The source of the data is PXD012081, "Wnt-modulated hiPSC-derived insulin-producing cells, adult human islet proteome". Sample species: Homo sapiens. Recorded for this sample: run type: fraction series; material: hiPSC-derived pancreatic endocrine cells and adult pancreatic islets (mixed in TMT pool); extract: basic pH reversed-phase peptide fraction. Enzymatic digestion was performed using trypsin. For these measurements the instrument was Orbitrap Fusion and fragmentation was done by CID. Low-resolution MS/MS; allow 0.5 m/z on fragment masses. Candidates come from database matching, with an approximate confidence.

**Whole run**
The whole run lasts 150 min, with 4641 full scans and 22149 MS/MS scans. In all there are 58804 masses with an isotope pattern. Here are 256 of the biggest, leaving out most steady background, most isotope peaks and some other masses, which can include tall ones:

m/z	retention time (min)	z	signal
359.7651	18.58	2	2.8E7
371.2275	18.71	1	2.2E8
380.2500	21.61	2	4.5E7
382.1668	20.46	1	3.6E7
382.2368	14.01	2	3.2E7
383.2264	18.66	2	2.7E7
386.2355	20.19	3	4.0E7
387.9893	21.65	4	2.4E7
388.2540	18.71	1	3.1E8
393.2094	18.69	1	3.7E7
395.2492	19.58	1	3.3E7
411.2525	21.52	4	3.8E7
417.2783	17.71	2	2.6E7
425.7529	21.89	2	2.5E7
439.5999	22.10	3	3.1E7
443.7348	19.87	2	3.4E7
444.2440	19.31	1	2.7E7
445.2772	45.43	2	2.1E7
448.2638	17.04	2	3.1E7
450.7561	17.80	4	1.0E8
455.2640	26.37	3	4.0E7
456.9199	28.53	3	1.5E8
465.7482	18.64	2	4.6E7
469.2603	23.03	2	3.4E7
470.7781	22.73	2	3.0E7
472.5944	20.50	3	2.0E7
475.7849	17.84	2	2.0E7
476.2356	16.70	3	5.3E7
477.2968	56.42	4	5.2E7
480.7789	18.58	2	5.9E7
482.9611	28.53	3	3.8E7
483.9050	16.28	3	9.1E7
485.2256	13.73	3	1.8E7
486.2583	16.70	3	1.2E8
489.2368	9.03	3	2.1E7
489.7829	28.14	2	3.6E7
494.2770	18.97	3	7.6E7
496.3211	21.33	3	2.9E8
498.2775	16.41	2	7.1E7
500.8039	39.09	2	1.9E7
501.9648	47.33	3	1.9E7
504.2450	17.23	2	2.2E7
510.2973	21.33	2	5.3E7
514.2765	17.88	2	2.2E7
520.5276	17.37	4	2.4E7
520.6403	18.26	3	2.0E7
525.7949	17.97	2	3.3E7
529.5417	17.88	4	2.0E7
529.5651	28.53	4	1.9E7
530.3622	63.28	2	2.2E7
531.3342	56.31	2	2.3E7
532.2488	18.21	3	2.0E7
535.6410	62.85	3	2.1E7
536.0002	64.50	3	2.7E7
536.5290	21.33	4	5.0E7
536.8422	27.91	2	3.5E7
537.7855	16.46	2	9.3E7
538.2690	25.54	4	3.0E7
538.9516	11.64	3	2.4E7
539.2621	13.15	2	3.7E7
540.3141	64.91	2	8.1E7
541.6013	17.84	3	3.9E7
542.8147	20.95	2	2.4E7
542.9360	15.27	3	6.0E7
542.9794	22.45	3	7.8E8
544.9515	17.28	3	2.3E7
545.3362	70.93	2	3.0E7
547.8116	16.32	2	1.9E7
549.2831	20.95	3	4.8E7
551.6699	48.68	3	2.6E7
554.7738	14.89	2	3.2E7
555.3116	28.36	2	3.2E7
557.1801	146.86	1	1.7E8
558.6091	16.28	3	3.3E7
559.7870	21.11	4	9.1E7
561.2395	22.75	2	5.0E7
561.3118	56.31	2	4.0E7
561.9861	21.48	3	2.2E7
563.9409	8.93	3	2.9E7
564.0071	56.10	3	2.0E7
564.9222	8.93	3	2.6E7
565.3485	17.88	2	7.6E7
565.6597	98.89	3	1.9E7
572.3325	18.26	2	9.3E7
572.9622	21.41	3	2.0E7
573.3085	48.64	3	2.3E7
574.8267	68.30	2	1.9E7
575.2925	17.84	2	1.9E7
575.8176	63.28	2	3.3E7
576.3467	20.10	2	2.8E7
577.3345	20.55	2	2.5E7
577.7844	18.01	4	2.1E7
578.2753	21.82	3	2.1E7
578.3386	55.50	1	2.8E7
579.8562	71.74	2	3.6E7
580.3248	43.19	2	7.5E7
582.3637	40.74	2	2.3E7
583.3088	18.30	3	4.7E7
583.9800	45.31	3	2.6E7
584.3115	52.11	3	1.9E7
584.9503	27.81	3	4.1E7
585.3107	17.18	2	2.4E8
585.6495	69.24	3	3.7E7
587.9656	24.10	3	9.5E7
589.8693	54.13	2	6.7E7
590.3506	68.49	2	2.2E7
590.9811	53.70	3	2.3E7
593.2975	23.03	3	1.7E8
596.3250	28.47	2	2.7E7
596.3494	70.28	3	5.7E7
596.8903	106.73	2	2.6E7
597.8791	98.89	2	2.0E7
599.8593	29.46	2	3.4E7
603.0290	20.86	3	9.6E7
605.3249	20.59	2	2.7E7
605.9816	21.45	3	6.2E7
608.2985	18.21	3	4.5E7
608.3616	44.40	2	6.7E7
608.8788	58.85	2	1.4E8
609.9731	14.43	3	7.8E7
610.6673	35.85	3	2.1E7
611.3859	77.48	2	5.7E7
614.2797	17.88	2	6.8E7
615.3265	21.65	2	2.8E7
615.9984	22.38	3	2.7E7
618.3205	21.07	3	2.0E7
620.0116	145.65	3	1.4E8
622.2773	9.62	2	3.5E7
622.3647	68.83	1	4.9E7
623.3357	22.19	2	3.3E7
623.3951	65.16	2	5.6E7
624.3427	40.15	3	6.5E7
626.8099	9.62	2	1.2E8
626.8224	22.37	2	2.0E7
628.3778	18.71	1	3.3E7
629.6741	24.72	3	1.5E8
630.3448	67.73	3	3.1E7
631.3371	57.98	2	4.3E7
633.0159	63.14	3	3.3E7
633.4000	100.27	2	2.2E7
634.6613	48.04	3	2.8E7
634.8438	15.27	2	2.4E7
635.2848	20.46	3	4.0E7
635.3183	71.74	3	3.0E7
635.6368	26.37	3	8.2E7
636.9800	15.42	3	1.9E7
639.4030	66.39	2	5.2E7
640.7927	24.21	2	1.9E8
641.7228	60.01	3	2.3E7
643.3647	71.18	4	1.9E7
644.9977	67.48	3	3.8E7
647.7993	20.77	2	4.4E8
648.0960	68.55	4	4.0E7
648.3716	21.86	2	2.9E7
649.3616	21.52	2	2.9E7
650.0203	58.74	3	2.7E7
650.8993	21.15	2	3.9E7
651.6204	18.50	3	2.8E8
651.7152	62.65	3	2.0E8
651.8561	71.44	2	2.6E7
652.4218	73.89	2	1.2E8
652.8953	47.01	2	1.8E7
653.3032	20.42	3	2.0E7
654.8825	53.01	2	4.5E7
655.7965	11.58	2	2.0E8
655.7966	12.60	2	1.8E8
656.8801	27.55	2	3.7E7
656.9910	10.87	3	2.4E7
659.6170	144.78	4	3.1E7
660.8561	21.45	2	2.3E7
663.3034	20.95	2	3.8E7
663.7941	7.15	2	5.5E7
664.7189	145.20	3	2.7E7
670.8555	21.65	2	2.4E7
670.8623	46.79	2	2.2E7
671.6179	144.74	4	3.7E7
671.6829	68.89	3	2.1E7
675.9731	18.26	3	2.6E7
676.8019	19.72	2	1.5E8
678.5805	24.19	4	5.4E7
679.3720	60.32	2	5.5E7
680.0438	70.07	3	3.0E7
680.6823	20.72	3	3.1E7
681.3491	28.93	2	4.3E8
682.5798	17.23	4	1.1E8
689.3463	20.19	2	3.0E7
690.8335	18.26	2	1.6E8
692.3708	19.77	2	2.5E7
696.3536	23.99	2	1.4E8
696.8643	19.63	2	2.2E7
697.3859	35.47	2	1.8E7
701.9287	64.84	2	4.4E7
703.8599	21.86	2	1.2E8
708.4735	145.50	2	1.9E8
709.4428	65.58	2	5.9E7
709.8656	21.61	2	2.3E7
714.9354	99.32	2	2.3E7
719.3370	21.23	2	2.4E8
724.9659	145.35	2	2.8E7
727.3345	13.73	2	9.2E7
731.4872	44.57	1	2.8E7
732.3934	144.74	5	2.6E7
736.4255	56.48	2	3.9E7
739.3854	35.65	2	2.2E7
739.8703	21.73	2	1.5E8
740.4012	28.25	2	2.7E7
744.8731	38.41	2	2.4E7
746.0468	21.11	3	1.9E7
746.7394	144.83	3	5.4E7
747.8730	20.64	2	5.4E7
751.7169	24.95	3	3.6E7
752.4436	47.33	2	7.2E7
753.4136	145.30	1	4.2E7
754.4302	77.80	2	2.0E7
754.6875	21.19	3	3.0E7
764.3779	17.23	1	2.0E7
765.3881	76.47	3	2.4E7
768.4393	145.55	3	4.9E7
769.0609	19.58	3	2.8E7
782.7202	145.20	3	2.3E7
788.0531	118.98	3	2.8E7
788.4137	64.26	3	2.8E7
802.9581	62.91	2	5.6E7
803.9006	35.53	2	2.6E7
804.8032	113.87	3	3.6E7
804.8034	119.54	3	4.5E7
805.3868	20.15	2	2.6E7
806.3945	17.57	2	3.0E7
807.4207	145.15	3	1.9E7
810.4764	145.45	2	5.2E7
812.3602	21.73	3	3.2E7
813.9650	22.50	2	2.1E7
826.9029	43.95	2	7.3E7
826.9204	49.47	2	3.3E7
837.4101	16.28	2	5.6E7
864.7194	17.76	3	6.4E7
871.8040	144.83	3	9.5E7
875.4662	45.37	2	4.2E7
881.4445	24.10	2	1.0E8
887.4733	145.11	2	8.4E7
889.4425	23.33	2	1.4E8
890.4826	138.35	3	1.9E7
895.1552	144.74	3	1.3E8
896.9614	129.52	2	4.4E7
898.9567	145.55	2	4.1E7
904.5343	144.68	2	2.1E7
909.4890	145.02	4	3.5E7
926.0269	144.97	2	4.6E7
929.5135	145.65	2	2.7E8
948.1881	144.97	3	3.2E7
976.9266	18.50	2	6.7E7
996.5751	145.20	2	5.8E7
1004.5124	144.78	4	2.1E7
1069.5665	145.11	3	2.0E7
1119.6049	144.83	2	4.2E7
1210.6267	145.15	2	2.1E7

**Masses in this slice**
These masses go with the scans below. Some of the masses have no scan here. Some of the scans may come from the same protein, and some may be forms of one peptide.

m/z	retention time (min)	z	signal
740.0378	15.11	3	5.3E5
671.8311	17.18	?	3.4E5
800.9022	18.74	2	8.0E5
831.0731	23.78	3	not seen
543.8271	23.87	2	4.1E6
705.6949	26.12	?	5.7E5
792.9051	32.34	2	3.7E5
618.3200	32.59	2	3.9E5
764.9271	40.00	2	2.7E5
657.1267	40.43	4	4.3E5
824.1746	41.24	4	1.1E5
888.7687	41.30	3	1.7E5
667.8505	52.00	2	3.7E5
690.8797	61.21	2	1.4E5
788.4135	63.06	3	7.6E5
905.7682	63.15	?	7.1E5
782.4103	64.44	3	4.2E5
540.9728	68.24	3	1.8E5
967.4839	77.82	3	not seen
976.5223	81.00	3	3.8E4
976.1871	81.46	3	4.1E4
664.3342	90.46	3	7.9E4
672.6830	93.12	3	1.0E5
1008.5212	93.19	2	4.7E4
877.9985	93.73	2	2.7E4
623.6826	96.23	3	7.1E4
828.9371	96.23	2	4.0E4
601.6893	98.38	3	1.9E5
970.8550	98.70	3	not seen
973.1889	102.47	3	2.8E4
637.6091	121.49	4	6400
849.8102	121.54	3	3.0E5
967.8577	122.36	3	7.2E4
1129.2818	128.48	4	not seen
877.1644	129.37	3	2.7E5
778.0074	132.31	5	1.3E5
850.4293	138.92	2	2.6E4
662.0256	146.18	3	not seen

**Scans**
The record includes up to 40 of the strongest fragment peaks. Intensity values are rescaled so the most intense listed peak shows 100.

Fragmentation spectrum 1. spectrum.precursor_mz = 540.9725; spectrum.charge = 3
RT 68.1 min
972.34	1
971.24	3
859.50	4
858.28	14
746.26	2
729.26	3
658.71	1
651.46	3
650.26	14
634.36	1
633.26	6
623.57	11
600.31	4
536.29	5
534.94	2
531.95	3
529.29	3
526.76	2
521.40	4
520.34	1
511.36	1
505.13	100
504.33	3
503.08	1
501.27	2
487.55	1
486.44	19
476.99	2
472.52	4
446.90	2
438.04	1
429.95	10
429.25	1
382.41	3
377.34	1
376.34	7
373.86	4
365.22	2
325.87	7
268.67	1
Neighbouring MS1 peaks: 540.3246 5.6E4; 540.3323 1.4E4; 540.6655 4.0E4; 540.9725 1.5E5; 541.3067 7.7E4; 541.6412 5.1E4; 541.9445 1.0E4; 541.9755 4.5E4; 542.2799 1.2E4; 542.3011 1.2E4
Interpreted peaks:
376.34,y1 +K(tmt)
536.29,y2 +C(cam)
650.26,y3 +N
325.87,y3++
382.41,y4++ +I
600.31,b4
729.26,b5 +E
858.28,b6 +E
429.95,b6++
486.44,b7++ +I
623.57,b9++ +NC(cam)
633.26,y3-NH3
377.34,y1 M+1
634.36,y3-NH3 M+1
651.46,y3 M+1
Proposed sequence: (tmt)-GTLVEEINC(cam)K(tmt) (very strong, 99%)
From: Microtubule-actin cross-linking factor 1, isoforms 1/2/3/4/5 (MACF1, Q9UPN3)

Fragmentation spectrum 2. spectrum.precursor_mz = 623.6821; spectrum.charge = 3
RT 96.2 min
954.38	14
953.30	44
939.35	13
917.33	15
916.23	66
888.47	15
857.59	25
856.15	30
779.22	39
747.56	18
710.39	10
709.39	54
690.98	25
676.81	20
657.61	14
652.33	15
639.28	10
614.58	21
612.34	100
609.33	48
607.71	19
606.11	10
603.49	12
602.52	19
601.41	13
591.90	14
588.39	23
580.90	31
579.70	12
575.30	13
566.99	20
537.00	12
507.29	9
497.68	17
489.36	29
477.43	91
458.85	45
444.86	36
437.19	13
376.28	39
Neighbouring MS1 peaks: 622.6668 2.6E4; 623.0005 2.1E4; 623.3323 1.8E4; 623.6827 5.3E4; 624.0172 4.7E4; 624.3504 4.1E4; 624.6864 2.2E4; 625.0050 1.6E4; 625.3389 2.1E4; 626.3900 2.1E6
Interpreted peaks:
376.28,y1 +K(tmt)
489.36,y2 +L
652.33,y3 +Y
709.39,y4 +G
856.15,y5 +F
953.30,y6 +P
477.43,y6++
779.22,b5
916.23,b6 +H
458.85,b6++
507.29,b7++ +P
580.90,b8++ +F
690.98,b10++ +GY
747.56,b11++ +L
609.33,b9++ or b3
710.39,y4 M+1
917.33,b6 M+1
954.38,y6 M+1
Proposed sequence: (tmt)-YSELGHPFGYLK(tmt) (very strong, 99%)
From: Integrator complex subunit 6 (INTS6, Q9UL03)

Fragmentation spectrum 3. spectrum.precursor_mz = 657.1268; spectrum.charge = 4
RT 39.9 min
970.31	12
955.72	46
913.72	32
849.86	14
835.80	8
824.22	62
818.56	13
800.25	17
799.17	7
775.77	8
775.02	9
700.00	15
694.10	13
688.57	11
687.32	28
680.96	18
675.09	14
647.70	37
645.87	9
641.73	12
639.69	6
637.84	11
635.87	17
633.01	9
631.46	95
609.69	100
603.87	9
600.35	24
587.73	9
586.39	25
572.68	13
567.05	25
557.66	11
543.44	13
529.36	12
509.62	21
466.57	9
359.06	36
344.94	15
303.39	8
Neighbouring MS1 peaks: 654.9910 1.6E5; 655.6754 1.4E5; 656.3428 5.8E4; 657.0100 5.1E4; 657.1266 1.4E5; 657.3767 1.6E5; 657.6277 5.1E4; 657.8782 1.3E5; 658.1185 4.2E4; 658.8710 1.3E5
Interpreted peaks:
303.39,y3 +AGR
529.36,y5 +PE
586.39,y6 +G
687.32,y7 +T
800.25,y8 +L
955.72,y16++
359.06,b2++ +(tmt)-K(tmt)E
913.72,b10++
609.69,b10+++
970.31,b11++ +L
700.00,b13+++ +TG
799.17,b16+++ +PEA
688.57,a2
Proposed sequence: (tmt)-K(tmt)EPPK(tmt)EETAQLTGPEAGR (very strong, 99%)
From: Protein PRRC2A (PRRC2A, P48634)

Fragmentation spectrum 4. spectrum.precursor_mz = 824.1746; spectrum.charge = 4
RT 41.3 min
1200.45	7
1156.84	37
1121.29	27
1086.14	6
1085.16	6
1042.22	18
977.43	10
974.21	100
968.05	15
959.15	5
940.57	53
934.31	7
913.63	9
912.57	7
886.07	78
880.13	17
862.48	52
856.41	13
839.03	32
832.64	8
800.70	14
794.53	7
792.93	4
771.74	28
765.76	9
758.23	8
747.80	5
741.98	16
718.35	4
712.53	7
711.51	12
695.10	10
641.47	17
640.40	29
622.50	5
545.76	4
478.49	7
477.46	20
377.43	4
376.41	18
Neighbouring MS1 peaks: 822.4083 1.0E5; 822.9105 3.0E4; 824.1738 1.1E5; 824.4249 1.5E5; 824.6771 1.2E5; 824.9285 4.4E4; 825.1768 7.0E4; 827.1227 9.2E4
Interpreted peaks: none made
Proposed sequence: no confident match

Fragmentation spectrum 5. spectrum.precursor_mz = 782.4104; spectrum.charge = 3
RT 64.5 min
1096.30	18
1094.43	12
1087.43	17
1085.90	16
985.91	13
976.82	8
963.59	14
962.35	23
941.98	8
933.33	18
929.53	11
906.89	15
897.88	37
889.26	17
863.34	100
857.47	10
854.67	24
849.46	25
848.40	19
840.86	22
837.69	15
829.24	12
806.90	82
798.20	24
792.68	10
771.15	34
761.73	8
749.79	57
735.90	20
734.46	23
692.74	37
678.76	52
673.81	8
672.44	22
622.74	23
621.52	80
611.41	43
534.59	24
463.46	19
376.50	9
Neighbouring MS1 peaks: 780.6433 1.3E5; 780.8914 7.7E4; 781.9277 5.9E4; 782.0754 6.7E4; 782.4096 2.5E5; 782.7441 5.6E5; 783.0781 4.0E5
Interpreted peaks:
376.50,y1 +K(tmt)
463.46,y2 +S
534.59,y3 +A
621.52,y4 +S
734.46,y5 +L
848.40,y6 +N
962.35,y7 +N
837.69,y13++
672.44,b4
857.47,b6 +GQ
692.74,b10++
749.79,b11++ +N
863.34,b13++ +NL
906.89,b14++ +S
941.98,b15++ +A
985.91,b16++ +S
735.90,y11-H2O++
Proposed sequence: (tmt)-SLLEGQED(-h2o)HYNNLSASK(tmt) (weak, 60%) / (tmt)-SLLEGQE(-h2o)DHYNNLSASK(tmt) (very weak, 10%) / something else (very weak, 30%)
Positional isomers that this scan does not fully resolve.
From: Keratin, type I cytoskeletal 19 (KRT19, P08727) (or a close relative), if the peptide is right

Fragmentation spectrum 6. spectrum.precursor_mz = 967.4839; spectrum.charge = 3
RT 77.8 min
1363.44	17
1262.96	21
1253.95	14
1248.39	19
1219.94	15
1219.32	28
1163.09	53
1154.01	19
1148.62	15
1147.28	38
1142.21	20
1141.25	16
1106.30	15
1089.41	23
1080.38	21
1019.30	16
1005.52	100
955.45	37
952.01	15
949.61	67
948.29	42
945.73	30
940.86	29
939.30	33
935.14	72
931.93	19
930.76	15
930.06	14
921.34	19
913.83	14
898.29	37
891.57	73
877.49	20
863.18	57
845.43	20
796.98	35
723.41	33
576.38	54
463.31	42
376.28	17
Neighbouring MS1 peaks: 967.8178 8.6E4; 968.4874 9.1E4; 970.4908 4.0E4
Interpreted peaks:
376.28,y1 +K(tmt)
463.31,y2 +S
576.38,y3 +L
723.41,y4 +F
891.57,y6 +PA
1005.52,y8 +GG
877.49,y15++
863.18,b6
1147.28,b9 +VGQ
1248.39,b10 +T
1363.44,b11 +D
796.98,b13++ +QT
898.29,b15++ +DS
1089.41,b20++
1219.94,b22++ +FL
1262.96,b23++ +S
939.30,b16-H2O++
1080.38,b20-H2O++
1253.95,b23-H2O++
845.43,b6-H2O or b14-H2O++
948.29,b16++ or y7
1019.30,b8 or y18++
1154.01,b21-H2O++ or y21-H2O++
1163.09,y21++ or b21++
Proposed sequence: (tmt)-AM(ox)QGTEVGQTDQTDSTGGPAFLSK(tmt) (very strong, 99%)
From: Transport and Golgi organization protein 1 homolog (MIA3, Q5JRA6)

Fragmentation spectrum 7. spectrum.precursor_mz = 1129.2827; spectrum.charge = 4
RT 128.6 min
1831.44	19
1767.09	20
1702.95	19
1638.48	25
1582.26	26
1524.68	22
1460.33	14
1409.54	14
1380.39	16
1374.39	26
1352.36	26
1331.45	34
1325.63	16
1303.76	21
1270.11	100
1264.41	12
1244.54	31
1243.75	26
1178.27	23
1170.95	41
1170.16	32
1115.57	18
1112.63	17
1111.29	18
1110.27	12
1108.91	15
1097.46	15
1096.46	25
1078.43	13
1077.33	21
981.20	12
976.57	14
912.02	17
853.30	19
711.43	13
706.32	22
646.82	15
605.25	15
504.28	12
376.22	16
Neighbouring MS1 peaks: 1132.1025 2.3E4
Interpreted peaks:
376.22,y1 +K(tmt)
504.28,y2 +Q
605.25,y3 +T
706.32,y4 +T
1110.27,y7 +EQF
1096.46,b7
646.82,b9++ +PV
711.43,b10++ +E
912.02,b14++
976.57,b15++ +E
1077.33,b17++ +SD
1170.95,b19++ +SV
1244.54,b20++ +F
1352.36,b22++ +SE
1409.54,b23++ +N(deam)
1460.33,b24++ +T
1524.68,b25++ +E
1582.26,b26++ +D
1638.48,b27++ +L
1702.95,b28++ +Q
1767.09,b29++ +E
1831.44,b30++ +Q
853.30,y5 or b5-NH3
1097.46,b7 M+1
Proposed sequence: (tmt)-EREPEPEPVEANSEESDSVFSEN(deam)TEDLQEQFTTQK(tmt) (very weak, 35%) / (tmt)-EREPEPEPVEAN(deam)SEESDSVFSENTEDLQEQFTTQK(tmt) (very weak, 20%) / (tmt)-EREPEPEPVEANSEESDSVFSENTEDLQEQFTTQK(tmt) with an M+1 precursor (very weak, 20%) / something else (very weak, 25%)
From: Transport and Golgi organization protein 1 homolog (MIA3, Q5JRA6), if the peptide is right

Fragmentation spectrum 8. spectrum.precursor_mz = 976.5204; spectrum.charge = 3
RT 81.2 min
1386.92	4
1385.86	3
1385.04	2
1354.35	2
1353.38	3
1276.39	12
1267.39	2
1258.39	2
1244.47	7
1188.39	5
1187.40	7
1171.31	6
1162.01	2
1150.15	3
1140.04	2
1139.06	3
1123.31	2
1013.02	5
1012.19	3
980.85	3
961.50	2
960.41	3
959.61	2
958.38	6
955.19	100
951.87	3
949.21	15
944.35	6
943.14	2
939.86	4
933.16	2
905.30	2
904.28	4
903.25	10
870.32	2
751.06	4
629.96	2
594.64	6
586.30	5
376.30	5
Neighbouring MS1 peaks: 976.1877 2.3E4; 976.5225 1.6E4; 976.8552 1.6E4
Interpreted peaks:
376.30,y1 +K(tmt)
1386.92,y8
751.06,y9++ +N
1171.31,y17++
903.25,b7
960.41,b8 +G
1276.39,b20++ or y19-H2O++
904.28,b7 M+1
Proposed sequence: (tmt)-GALDTTDGYM(ox)GVNQAPEK(tmt)LDK(tmt) with an M+1 precursor (very strong, 99%)
From: Microtubule-actin cross-linking factor 1, isoforms 1/2/3/4/5 (MACF1, Q9UPN3)

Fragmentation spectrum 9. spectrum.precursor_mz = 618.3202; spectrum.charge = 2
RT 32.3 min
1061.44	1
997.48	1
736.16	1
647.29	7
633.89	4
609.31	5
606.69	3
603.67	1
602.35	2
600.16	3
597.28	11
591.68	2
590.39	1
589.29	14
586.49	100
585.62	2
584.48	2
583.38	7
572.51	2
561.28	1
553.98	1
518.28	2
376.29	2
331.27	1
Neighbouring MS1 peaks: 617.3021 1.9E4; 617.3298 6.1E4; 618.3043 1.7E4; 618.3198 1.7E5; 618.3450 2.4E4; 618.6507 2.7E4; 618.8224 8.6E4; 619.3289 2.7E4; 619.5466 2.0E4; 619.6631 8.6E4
Interpreted peaks:
647.29,y5
589.29,b3 +(tmt)-MID
1061.44,b7
609.31,precursor-H2O++
590.39,b3 M+1
Proposed sequence: (tmt)-MIDM(ox)PVER (strong, 90%)
From: RNA-binding protein with serine-rich domain 1 (RNPS1, Q15287)

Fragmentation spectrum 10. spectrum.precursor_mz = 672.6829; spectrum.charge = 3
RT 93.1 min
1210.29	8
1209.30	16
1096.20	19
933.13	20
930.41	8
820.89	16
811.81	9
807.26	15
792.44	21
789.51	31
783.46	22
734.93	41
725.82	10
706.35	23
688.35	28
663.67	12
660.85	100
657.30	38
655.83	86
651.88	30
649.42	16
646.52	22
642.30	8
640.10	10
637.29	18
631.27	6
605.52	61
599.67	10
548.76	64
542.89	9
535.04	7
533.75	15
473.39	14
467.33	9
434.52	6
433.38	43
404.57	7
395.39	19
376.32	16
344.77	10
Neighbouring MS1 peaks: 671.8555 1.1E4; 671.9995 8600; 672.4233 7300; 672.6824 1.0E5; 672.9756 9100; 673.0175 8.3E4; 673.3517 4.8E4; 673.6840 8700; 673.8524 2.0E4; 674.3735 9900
Interpreted peaks:
376.32,y1 +K(tmt)
433.38,y2 +G
649.42,y4 +TD
706.35,y5 +G
807.26,y6 +T
404.57,y6++
599.67,y9++ +DYL
467.33,b6++
548.76,b7++ +Y
605.52,b8++ +L
655.83,b9++ +T
734.93,b11++ +GT
792.44,b12++ +D
631.27,y4-H2O
688.35,y5-H2O
725.82,b11-H2O++
783.46,b12-H2O++
820.89,b13++ or y13++
434.52,y2 M+1
Proposed sequence: (tmt)-FNPETDYLTGTDGK(tmt) (very strong, 99%)
From: Aconitate hydratase, mitochondrial (ACO2, Q99798)

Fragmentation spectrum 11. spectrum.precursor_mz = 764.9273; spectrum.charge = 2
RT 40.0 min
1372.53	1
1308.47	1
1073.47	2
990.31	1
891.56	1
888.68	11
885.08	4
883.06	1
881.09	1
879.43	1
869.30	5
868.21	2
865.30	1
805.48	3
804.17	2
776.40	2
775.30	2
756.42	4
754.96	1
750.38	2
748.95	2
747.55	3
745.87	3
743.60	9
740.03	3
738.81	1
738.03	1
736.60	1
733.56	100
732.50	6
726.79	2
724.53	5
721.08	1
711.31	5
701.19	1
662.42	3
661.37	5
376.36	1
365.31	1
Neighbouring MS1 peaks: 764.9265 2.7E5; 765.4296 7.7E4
Interpreted peaks:
661.37,y4
888.68,y6 +LN
Proposed sequence: (tmt)-YM(ox)TLNPSTK(tmt) (strong, 90%)
From: Tyrosine-protein kinase BAZ1B (BAZ1B, Q9UIG0)

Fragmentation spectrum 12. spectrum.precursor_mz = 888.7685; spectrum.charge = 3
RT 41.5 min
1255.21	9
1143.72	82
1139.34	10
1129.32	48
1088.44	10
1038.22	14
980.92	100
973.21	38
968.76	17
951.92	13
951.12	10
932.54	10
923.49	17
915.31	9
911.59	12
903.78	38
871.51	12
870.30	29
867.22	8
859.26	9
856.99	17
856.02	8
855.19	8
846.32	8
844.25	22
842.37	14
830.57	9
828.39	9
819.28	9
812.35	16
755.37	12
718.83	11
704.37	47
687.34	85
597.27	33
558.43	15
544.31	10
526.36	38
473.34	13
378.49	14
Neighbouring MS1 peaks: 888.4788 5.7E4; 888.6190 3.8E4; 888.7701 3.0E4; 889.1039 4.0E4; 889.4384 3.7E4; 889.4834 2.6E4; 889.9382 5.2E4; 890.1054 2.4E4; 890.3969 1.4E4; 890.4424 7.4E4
Interpreted peaks:
473.34,y2 +PK(tmt)
704.37,y5 +GSS
819.28,y6 +N(deam)
558.43,b8++
859.26,b14++
923.49,b15++ +Q
980.92,b16++ +N(deam)
687.34,y5-NH3
Proposed sequence: (tmt)-WLNSGRGDEASEEGQN(deam)GSSPK(tmt) (strong, 90%)
From: Alpha-adducin (ADD1, P35611)

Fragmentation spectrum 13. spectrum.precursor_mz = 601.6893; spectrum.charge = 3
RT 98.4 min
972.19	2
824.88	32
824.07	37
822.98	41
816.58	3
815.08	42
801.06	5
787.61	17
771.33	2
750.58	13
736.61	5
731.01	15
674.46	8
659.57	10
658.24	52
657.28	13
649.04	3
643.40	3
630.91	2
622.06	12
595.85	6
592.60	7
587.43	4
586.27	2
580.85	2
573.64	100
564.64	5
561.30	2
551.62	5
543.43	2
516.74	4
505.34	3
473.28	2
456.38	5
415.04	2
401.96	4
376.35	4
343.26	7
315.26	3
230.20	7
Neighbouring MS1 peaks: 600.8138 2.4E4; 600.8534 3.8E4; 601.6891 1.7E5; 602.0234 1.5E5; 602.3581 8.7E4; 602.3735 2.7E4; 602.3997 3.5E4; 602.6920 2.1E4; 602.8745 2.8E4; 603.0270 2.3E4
Interpreted peaks:
561.30,y4
516.74,y6++ +NK(tmt)
573.64,y7++ +I
630.91,y8++ +D
674.46,y9++ +S
731.01,y10++ +I
343.26,b1 +(tmt)-L
456.38,b2 +I
543.43,b3 +S
658.24,b4 +D
771.33,b5 +I
657.28,b8++ +NK(tmt)A
750.58,b9++ +W
815.08,b10++ +E
473.28,y3-NH3
315.26,a1
622.06,b7++ or y8-H2O++
595.85,precursor-H2O+++
Proposed sequence: (tmt)-LISDINK(tmt)AWER (very strong, 99%)
From: Spectrin beta chain, non-erythrocytic 1 (SPTBN1, Q01082) (or a close relative)

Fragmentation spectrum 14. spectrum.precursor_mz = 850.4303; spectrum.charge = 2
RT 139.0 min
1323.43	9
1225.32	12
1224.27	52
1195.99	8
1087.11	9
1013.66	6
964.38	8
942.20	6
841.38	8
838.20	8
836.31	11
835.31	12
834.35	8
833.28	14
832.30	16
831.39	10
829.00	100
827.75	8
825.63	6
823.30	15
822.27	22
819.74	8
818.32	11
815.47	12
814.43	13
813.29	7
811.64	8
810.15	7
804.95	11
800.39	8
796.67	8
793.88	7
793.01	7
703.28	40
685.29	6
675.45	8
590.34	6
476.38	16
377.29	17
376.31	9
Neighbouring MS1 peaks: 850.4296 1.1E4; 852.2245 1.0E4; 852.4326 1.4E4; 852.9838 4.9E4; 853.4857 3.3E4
Interpreted peaks:
1224.27,y10
1323.43,y11 +V
377.29,b1 +(tmt)-F
476.38,b2 +V
841.38,precursor-H2O++
1225.32,y10 M+1
Proposed sequence: (tmt)-FVPGC(cam)FVC(cam)LESR (weak, 60%) / something else (weak, 40%)
From: CUB domain-containing protein 1 (CDCP1, Q9H5V8), if the peptide is right

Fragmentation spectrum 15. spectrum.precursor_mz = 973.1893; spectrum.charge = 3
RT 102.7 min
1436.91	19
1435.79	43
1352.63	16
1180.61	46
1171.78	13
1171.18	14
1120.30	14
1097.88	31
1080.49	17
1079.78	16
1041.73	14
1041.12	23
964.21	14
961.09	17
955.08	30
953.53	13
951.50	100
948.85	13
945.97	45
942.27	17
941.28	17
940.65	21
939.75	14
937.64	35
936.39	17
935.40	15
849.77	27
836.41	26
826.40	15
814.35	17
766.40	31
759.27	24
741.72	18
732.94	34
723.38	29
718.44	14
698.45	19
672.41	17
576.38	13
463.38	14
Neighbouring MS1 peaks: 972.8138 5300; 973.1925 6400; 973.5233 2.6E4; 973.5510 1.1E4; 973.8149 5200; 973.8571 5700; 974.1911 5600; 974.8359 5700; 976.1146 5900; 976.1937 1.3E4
Interpreted peaks:
463.38,y2 +SK(tmt)
576.38,y3 +L
723.38,y4 +F
836.41,y5 +L
935.40,y6 +V
1180.61,y9 +SSA
1435.79,y12 +PGT
718.44,y12++
1080.49,y20++
759.27,b5
698.45,b12++
741.72,b13++ +S
1041.73,b20++
1097.88,b21++ +L
1171.78,b22++ +F
732.94,b13-H2O++
1436.91,y12 M+1
Proposed sequence: (tmt)-SM(ox)AHSPGPVSQASPGTSSAVLFLSK(tmt) (strong, 90%)
From: [F-actin]-monooxygenase MICAL1 (MICAL1, Q8TDZ2)

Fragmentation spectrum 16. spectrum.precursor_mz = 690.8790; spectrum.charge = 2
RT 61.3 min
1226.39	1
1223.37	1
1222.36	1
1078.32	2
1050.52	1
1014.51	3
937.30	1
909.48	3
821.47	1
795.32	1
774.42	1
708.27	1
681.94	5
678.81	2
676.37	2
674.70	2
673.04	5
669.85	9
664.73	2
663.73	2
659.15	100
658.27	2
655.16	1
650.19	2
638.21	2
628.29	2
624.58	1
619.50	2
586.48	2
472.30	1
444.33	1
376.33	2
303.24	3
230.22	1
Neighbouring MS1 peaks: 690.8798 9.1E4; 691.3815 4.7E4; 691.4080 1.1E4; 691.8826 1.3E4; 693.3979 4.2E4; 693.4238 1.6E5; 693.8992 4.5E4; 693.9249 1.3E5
Interpreted peaks:
303.24,y2 +QR
673.04,y5 +IQE
708.27,b4
1078.32,b7 +IQE
681.94,precursor-H2O++
Proposed sequence: (tmt)-AFM(ox)IIQEQR (strong, 90%)
From: CUB domain-containing protein 1 (CDCP1, Q9H5V8)

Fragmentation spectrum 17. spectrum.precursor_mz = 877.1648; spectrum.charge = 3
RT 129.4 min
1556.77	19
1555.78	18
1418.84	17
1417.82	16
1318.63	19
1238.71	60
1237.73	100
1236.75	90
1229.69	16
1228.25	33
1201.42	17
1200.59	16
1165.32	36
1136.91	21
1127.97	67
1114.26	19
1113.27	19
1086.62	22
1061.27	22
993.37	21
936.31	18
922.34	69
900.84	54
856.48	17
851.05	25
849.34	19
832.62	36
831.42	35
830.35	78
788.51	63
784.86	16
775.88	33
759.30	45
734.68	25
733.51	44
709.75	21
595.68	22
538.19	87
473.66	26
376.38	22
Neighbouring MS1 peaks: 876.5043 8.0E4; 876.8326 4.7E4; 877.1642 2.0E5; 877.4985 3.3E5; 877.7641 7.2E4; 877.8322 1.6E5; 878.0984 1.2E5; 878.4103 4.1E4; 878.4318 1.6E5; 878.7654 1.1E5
Interpreted peaks:
376.38,y1 +K(tmt)
733.51,y2 +K(tmt)
832.62,y3 +V
538.19,y5++ +EL
1318.63,y7 +ED
1417.82,y8 +V
709.75,y8++
900.84,y11++ +PWV
936.31,y12++ +A
993.37,y13++ +N
1136.91,y16++ +TGE
1165.32,y17++ +G
830.35,b7
1555.78,b13
1127.97,b17++
759.30,b6 or y9++
734.68,y2 M+1
831.42,b7 M+1
1418.84,y8 M+1
1556.77,b13 M+1
Proposed sequence: (tmt)-AGTGENAPWVVEDELVK(tmt)K(tmt) (very strong, 99%)
From: Tyrosine-protein kinase BAZ1B (BAZ1B, Q9UIG0)

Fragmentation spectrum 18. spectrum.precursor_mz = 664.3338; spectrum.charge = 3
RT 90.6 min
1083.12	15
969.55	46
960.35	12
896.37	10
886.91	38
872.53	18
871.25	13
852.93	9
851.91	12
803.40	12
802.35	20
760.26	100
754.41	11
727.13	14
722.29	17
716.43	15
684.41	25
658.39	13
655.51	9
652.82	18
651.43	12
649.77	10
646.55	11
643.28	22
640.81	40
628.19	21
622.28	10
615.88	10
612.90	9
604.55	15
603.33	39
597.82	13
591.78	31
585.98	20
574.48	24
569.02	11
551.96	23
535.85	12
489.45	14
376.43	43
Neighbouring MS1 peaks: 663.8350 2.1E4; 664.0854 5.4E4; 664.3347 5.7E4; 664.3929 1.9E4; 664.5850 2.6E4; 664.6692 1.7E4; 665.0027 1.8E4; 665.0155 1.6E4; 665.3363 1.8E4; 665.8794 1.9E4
Interpreted peaks: none made
Proposed sequence: unknown

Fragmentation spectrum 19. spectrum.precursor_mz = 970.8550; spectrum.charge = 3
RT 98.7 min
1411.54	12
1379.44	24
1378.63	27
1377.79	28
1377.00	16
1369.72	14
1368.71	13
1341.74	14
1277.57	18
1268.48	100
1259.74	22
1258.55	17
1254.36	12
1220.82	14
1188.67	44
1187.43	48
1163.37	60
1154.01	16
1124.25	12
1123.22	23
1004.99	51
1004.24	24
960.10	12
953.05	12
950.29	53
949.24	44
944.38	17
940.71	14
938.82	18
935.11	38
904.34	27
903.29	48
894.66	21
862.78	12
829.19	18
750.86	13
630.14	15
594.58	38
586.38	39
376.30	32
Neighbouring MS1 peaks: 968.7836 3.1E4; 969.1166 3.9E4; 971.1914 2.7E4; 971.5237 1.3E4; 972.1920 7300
Interpreted peaks:
376.30,y1 +K(tmt)
1187.43,y6
594.58,y6++
1258.55,y7 +A
750.86,y9++ +NQ
829.19,y11++ +GV
894.66,y12++ +M
1004.99,y14++ +GY
1163.37,y17++ +TTD
1220.82,y18++ +D
1277.57,y19++ +L
586.38,b4
903.29,b7 +TTD
960.10,b8 +G
1123.22,b9 +Y
1254.36,b10 +M
862.78,b15++
1268.48,b20++
944.38,y4-NH3
1368.71,y8-H2O
1369.72,y8-NH3
1154.01,b18++ or y17-H2O++
904.34,b7 M+1
1124.25,b9 M+1
Proposed sequence: (tmt)-GALDTTDGYMGVNQAPEK(tmt)LDK(tmt) (very strong, 99%)
From: Microtubule-actin cross-linking factor 1, isoforms 1/2/3/4/5 (MACF1, Q9UPN3)

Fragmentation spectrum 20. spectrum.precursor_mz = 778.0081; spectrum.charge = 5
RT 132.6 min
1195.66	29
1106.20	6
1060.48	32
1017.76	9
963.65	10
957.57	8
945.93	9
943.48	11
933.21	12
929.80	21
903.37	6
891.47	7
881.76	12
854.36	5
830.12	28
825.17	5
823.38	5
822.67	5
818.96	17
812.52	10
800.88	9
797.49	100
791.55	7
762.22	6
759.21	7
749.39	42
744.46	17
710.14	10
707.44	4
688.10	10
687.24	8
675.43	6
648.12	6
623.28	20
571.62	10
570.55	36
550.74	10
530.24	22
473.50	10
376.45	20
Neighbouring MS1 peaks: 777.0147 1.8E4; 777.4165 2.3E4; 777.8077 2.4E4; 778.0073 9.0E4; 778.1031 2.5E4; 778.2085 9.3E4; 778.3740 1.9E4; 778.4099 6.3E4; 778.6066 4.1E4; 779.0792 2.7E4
Interpreted peaks:
376.45,y1 +K(tmt)
473.50,y2 +P
570.55,y3 +P
707.44,y4 +H
550.74,y7++ +TYQ
800.88,y17+++
530.24,b7++
623.28,b9++ +AD
710.14,b15+++
797.49,b17+++ +FD
891.47,b20+++ +PGQ
929.80,b21+++ +D
963.65,b22+++ +T
1017.76,b23+++ +Y
1060.48,b24+++ +Q
1106.20,b25+++ +H
943.48,y21+++ or b6
571.62,y3 M+1
Proposed sequence: (tmt)-FRLEAPDADELPK(tmt)GEFDPGQDTYQHPPK(tmt) with an M+1 precursor (weak, 40%) / (tmt)-FRLEAPDADELPK(tmt)GEFDPGQDTYQ(deam)HPPK(tmt) (very weak, 25%) / (tmt)-FRLEAPDADELPK(tmt)GEFDPGQ(deam)DTYQHPPK(tmt) (very weak, 10%) / something else (very weak, 25%)
From: Aconitate hydratase, mitochondrial (ACO2, Q99798), if the peptide is right

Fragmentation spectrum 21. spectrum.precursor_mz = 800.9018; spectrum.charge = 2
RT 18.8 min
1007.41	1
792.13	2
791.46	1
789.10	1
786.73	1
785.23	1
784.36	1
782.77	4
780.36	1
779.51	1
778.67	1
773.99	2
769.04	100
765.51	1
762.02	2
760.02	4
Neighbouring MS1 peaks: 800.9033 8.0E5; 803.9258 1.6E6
Interpreted peaks: none made
Proposed sequence: (tmt)-SVGQGYSVGQSM(ox)R (weak, 60%) / something else (weak, 40%)
From: Activity-dependent neuroprotector homeobox protein (ADNP, Q9H2P0), if the peptide is right

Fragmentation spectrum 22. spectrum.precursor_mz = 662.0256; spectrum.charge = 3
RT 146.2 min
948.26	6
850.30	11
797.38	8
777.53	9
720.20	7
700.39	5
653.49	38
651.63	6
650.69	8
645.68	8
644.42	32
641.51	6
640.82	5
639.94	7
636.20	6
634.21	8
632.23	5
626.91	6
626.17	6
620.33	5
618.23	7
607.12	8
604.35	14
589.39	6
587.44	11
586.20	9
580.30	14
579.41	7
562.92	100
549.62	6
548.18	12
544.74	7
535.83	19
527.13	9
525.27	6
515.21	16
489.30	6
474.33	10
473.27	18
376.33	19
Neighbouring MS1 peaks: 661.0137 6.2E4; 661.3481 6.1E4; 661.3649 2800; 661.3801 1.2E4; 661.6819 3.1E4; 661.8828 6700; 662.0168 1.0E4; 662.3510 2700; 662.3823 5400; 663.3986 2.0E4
Interpreted peaks: none made
Proposed sequence: no confident match

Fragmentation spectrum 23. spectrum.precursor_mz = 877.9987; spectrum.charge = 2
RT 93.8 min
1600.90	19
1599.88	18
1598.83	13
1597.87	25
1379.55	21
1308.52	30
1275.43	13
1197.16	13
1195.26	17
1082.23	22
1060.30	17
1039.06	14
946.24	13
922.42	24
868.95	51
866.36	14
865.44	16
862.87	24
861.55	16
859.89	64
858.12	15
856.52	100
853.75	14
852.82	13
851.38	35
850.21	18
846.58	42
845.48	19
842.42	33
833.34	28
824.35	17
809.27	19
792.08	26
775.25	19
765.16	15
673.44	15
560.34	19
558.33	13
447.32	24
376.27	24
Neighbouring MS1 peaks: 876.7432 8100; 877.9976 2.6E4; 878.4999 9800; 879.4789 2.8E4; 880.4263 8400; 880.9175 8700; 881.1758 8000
Interpreted peaks:
376.27,y1 +K(tmt)
447.32,y2 +A
560.34,y3 +L
673.44,y4 +L
833.34,y5 +C(cam)
946.24,y6 +L
1060.30,y7 +N
1275.43,y9 +SQ
809.27,b5
922.42,b6 +L
1082.23,b7 +C(cam)
1195.26,b8 +L
1308.52,b9 +L
1379.55,b10 +A
792.08,b5-NH3
868.95,precursor-H2O++
Proposed sequence: (tmt)-SYSQNLC(cam)LLAK(tmt) (very strong, 99%)
From: Histone acetyltransferase KAT5 (KAT5, Q92993)

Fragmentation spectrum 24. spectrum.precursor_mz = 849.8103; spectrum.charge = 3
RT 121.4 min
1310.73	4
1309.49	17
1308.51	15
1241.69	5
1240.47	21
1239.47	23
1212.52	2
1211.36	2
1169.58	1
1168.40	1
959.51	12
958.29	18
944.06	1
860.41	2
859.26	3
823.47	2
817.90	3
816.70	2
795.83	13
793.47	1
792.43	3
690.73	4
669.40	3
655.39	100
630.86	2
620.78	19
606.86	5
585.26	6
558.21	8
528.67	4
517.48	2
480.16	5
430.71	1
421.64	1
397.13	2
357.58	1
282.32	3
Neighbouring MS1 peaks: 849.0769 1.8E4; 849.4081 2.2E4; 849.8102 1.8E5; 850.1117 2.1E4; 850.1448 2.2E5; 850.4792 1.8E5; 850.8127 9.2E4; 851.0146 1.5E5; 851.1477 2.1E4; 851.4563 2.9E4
Interpreted peaks:
792.43,y8
558.21,y12++
1308.51,y14 +PP
690.73,y15++ +A
795.83,y17++ +PL
859.26,b6
958.29,b7 +V
1239.47,b10 +PLA
620.78,b10++
793.47,y8 M+1
860.41,b6 M+1
1240.47,b10 M+1
Proposed sequence: (tmt)-EGTLTQVPLAPPPPGAPPSPAPAR (strong, 90%)
From: Protein PRRC2A (PRRC2A, P48634)

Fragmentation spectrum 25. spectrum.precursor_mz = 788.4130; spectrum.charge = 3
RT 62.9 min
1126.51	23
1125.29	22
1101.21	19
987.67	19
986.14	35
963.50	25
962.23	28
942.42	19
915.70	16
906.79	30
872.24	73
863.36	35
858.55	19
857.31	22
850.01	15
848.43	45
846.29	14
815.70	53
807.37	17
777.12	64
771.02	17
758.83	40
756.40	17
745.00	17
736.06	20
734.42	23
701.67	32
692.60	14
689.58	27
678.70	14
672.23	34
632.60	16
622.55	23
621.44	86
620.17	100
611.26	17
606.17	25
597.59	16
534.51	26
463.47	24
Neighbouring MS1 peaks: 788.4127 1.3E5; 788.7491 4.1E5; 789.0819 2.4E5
Interpreted peaks:
621.44,y4
734.42,y5 +L
848.43,y6 +N
962.23,y7 +N
689.58,y10++ +DHY
846.29,y13++ +GQE
672.23,b4
857.31,b6 +GQ
620.17,b9++ +EDH
701.67,b10++ +Y
758.83,b11++ +N
815.70,b12++ +N
872.24,b13++ +L
915.70,b14++ +S
622.55,y4 M+1
Proposed sequence: (tmt)-SLLEGQEDHYNNLSASK(tmt) (very strong, 99%)
From: Keratin, type I cytoskeletal 19 (KRT19, P08727) (or a close relative)

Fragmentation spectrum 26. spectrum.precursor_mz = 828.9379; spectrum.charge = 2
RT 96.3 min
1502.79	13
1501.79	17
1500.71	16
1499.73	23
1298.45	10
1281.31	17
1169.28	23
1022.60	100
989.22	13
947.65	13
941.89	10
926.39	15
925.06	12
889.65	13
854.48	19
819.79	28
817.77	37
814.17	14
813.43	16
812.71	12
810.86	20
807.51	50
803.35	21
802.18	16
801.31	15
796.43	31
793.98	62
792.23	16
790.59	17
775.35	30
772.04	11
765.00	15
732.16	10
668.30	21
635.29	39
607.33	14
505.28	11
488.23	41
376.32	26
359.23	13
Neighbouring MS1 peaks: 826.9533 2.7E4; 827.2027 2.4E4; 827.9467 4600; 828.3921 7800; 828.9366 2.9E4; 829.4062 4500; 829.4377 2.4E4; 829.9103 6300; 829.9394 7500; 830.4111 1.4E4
Interpreted peaks:
376.32,y1 +K(tmt)
505.28,y2 +E
668.30,y3 +Y
854.48,y4 +W
1022.60,y6 +PA
359.23,b1 +(tmt)-E
488.23,b2 +E
635.29,b3 +F
803.35,b5 +PA
607.33,a3
775.35,a5
819.79,precursor-H2O++
Proposed sequence: (tmt)-EEFPAWYEK(tmt) (very strong, 99%)
From: Tyrosine-protein kinase BAZ1B (BAZ1B, Q9UIG0)

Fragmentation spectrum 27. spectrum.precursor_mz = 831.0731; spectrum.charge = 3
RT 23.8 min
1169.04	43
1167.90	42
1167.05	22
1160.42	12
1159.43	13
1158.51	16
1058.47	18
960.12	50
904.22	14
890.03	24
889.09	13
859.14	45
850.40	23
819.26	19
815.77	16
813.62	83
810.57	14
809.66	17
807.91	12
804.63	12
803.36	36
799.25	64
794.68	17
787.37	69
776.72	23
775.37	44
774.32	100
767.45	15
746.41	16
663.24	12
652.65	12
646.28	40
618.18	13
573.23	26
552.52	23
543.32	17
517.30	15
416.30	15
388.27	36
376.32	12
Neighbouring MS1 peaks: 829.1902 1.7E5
Interpreted peaks:
376.32,y1 +K(tmt)
552.52,y8++
794.68,y13++
960.12,y16++ +SDE
573.23,b4
904.22,b7 +SDE
1058.47,b19++
388.27,y4++ or b6++
859.14,y14++ or b16++
Proposed sequence: (tmt)-GGNDSDELANGEVGGDRNEK(tmt) (strong, 90%)
From: Transport and Golgi organization protein 1 homolog (MIA3, Q5JRA6)

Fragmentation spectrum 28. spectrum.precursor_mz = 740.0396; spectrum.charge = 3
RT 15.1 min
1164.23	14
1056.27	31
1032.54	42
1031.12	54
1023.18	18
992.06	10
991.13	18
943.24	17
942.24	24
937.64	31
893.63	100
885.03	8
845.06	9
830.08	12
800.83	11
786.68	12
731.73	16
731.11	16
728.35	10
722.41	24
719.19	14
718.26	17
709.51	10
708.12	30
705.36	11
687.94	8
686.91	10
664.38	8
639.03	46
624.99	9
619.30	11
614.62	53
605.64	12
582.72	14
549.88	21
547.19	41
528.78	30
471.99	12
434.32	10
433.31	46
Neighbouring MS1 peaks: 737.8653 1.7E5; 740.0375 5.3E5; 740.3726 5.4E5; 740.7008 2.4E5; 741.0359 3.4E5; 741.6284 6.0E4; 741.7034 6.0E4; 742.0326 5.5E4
Interpreted peaks:
433.31,y2 +GK(tmt)
619.30,y4 +AD
942.24,y7 +PPE
549.88,y8++ +R
614.62,y9++ +E
786.68,y13++
830.08,y14++ +S
937.64,y16++ +SQ
718.26,b5
991.13,b8 +SGE
639.03,b10++ +ER
800.83,b13++ +PPE
471.99,y11+++ or y7++
893.63,b15++ or y15++
434.32,y2 M+1
943.24,y7 M+1
992.06,b8 M+1
Proposed sequence: (tmt)-DSQSASGEERPPEADGK(tmt) (very strong, 99%)
From: Protein PRRC2A (PRRC2A, P48634)

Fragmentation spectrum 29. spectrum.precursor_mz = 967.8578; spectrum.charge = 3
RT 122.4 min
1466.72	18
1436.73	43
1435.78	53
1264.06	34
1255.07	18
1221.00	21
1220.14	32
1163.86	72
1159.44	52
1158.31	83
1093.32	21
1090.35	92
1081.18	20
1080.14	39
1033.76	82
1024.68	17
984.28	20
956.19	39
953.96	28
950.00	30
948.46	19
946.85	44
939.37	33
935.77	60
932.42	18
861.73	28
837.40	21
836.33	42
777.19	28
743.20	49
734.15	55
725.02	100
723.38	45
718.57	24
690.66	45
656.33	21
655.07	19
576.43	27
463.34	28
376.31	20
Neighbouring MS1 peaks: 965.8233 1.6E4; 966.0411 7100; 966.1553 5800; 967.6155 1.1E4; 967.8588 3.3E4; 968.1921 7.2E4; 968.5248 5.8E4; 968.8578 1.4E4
Relative to scan 15, this peptide measures about 15.99 Da lighter. The peaks in common include that scan's y2, y3, y4, y5, y6, y12, y12++ and y20++. Moved by the same mass, divided by the ion's charge: that scan's b5 to 743.20, b12++ to 690.66, b13++ to 734.15, b20++ to 1033.76, b21++ to 1090.35.
Interpreted peaks:
376.31,y1 +K(tmt)
463.34,y2 +S
576.43,y3 +L
723.38,y4 +F
836.33,y5 +L
935.77,y6 +V
1435.78,y12
718.57,y12++
1080.14,y20++
656.33,b4
743.20,b5 +S
1093.32,b9
655.07,b11++ +SQ
690.66,b12++ +A
1466.72,b13 +S
734.15,b13++
948.46,b18++
984.28,b19++ +A
1033.76,b20++ +V
1090.35,b21++ +L
1163.86,b22++ +F
1220.14,b23++ +L
1264.06,b24++ +S
725.02,b13-H2O++
939.37,b18-H2O++
1024.68,b20-H2O++
861.73,y15++ or b16++
1255.07,b24-NH3++ or b24-H2O++
837.40,y5 M+1
1436.73,y12 M+1
Proposed sequence: (tmt)-SMAHSPGPVSQASPGTSSAVLFLSK(tmt) (very strong, 99%)
From: [F-actin]-monooxygenase MICAL1 (MICAL1, Q8TDZ2)

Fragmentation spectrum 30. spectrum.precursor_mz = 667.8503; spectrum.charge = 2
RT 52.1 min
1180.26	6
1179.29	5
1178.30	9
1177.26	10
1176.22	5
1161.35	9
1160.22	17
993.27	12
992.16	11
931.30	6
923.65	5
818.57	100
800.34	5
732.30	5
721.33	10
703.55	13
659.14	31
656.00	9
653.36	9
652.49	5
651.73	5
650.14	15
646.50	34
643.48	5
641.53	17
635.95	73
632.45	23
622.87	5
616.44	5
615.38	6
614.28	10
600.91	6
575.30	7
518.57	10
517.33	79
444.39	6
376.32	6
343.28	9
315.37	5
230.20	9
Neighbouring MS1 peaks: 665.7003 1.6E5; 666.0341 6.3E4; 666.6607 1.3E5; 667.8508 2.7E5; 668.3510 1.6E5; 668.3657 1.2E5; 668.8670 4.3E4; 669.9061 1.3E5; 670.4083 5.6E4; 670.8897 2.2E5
Interpreted peaks:
517.33,y4
632.45,y5 +N(deam)
343.28,b1 +(tmt)-L
444.39,b2 +T
575.30,b3 +M
703.55,b4 +Q
818.57,b5 +N(deam)
614.28,y5-H2O
800.34,b5-H2O
315.37,a1
659.14,precursor-H2O++
Proposed sequence: (tmt)-LTMQN(deam)LNDR (strong, 95%)
From: Keratin, type I cytoskeletal 19 (KRT19, P08727) (or a close relative)

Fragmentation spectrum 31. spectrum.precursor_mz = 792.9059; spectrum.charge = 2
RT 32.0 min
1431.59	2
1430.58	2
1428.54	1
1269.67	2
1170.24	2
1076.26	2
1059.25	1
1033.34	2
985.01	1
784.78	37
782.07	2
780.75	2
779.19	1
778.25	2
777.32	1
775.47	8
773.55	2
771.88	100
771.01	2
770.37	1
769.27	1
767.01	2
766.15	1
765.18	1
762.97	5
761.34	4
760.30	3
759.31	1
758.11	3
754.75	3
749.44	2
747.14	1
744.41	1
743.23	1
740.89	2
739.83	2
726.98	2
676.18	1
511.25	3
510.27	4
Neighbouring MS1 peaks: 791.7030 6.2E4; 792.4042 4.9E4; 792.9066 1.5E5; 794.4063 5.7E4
Interpreted peaks:
784.78,precursor-NH3++
Proposed sequence: (tmt)-SVGQGYSVGQSMR (weak, 60%) / something else (weak, 40%)
From: Activity-dependent neuroprotector homeobox protein (ADNP, Q9H2P0), if the peptide is right

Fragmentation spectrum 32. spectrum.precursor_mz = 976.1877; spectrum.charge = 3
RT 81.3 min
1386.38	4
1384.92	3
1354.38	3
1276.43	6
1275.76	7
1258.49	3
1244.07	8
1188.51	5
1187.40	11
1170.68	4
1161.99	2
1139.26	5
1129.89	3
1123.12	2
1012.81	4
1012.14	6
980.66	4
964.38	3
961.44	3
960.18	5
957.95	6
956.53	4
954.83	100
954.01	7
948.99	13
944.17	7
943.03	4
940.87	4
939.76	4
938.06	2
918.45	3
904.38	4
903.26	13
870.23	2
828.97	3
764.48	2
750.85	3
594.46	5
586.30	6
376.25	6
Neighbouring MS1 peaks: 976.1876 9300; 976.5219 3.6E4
Compared with scan 19, this peptide measures about 16.00 Da heavier. Recurring here: that scan's b7, b8, y1, y6, y7, y9++ and y11++.
Interpreted peaks:
376.25,y1 +K(tmt)
961.44,y4 +K(tmt)LD
1187.40,y6 +PE
1258.49,y7 +A
750.85,y9++ +NQ
828.97,y11++ +GV
903.26,b7
960.18,b8 +G
870.23,b15++
904.38,b7 M+1
1188.51,y6 M+1
Proposed sequence: (tmt)-GALDTTDGYM(ox)GVNQAPEK(tmt)LDK(tmt) (very strong, 99%)
From: Microtubule-actin cross-linking factor 1, isoforms 1/2/3/4/5 (MACF1, Q9UPN3)

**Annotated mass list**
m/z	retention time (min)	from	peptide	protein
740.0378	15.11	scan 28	(tmt)-DSQSASGEERPPEADGK(tmt)	PRRC2A
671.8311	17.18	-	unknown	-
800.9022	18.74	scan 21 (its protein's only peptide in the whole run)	(tmt)-SVGQGYSVGQSM(ox)R (uncertain)	ADNP, if the peptide is right (rests on one peptide)
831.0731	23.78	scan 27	(tmt)-GGNDSDELANGEVGGDRNEK(tmt)	MIA3
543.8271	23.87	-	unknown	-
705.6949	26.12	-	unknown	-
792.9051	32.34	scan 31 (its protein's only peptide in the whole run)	(tmt)-SVGQGYSVGQSMR (uncertain)	ADNP, if the peptide is right (rests on one peptide)
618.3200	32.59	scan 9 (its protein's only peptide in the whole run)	(tmt)-MIDM(ox)PVER	RNPS1 (rests on one peptide)
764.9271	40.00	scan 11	(tmt)-YM(ox)TLNPSTK(tmt)	BAZ1B
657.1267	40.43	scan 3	(tmt)-K(tmt)EPPK(tmt)EETAQLTGPEAGR	PRRC2A
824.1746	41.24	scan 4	unknown	-
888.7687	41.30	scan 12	(tmt)-WLNSGRGDEASEEGQN(deam)GSSPK(tmt)	ADD1
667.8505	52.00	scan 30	(tmt)-LTMQN(deam)LNDR	KRT19 (or a close relative)
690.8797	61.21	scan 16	(tmt)-AFM(ox)IIQEQR	CDCP1
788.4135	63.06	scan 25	(tmt)-SLLEGQEDHYNNLSASK(tmt)	KRT19 (or a close relative)
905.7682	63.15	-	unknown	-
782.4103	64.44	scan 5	(tmt)-SLLEGQED(-h2o)HYNNLSASK(tmt) (uncertain)	KRT19 (or a close relative), if the peptide is right
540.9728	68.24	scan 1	(tmt)-GTLVEEINC(cam)K(tmt)	MACF1
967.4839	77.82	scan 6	(tmt)-AM(ox)QGTEVGQTDQTDSTGGPAFLSK(tmt)	MIA3
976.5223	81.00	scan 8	(tmt)-GALDTTDGYM(ox)GVNQAPEK(tmt)LDK(tmt) with an M+1 precursor	MACF1
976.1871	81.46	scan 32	(tmt)-GALDTTDGYM(ox)GVNQAPEK(tmt)LDK(tmt)	MACF1
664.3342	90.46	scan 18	unknown	-
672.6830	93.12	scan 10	(tmt)-FNPETDYLTGTDGK(tmt)	ACO2
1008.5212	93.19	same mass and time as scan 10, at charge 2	(tmt)-FNPETDYLTGTDGK(tmt)	ACO2
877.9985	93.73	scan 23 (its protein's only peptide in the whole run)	(tmt)-SYSQNLC(cam)LLAK(tmt)	KAT5 (rests on one peptide)
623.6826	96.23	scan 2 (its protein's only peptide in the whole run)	(tmt)-YSELGHPFGYLK(tmt)	INTS6 (rests on one peptide)
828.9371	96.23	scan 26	(tmt)-EEFPAWYEK(tmt)	BAZ1B
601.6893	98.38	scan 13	(tmt)-LISDINK(tmt)AWER	SPTBN1 (or a close relative)
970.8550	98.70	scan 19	(tmt)-GALDTTDGYMGVNQAPEK(tmt)LDK(tmt)	MACF1
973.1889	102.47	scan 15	(tmt)-SM(ox)AHSPGPVSQASPGTSSAVLFLSK(tmt)	MICAL1
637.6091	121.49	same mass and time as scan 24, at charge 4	(tmt)-EGTLTQVPLAPPPPGAPPSPAPAR	PRRC2A
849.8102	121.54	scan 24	(tmt)-EGTLTQVPLAPPPPGAPPSPAPAR	PRRC2A
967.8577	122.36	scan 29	(tmt)-SMAHSPGPVSQASPGTSSAVLFLSK(tmt)	MICAL1
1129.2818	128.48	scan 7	(tmt)-EREPEPEPVEANSEESDSVFSEN(deam)TEDLQEQFTTQK(tmt) (only a guess)	MIA3, if the peptide is right
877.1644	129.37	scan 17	(tmt)-AGTGENAPWVVEDELVK(tmt)K(tmt)	BAZ1B
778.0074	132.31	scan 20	(tmt)-FRLEAPDADELPK(tmt)GEFDPGQDTYQHPPK(tmt) with an M+1 precursor (only a guess)	ACO2, if the peptide is right
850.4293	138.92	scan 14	(tmt)-FVPGC(cam)FVC(cam)LESR (uncertain)	CDCP1, if the peptide is right
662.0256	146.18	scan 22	unknown	-

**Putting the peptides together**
- Scans 1, 8, 19 and 32: 2 peptides of Microtubule-actin cross-linking factor 1, isoforms 1/2/3/4/5 (MACF1, Q9UPN3). These scans cover residues 3787-3807 and 4380-4389 of its 7388 residues.
- Scans 3, 24 and 28: 3 peptides of Protein PRRC2A (PRRC2A, P48634). These scans cover residues 360-376, 883-900 and 1129-1152 of its 2157 residues.
- Scans 6 and 27: 2 peptides of Transport and Golgi organization protein 1 homolog (MIA3, Q5JRA6). These scans cover residues 696-719 and 1427-1446 of its 1907 residues. Scan 7 may belong here too.
- Scans 11, 17 and 26: 3 peptides of Tyrosine-protein kinase BAZ1B (BAZ1B, Q9UIG0). These scans cover residues 78-86, 264-281 and 298-306 of its 1483 residues.
- Scans 25 and 30: 2 peptides of Keratin, type I cytoskeletal 19 (KRT19, P08727). These scans cover residues 82-90 and 382-398 of its 400 residues. 1 of the peptides could also come from a close relative. Scan 5 may belong here too.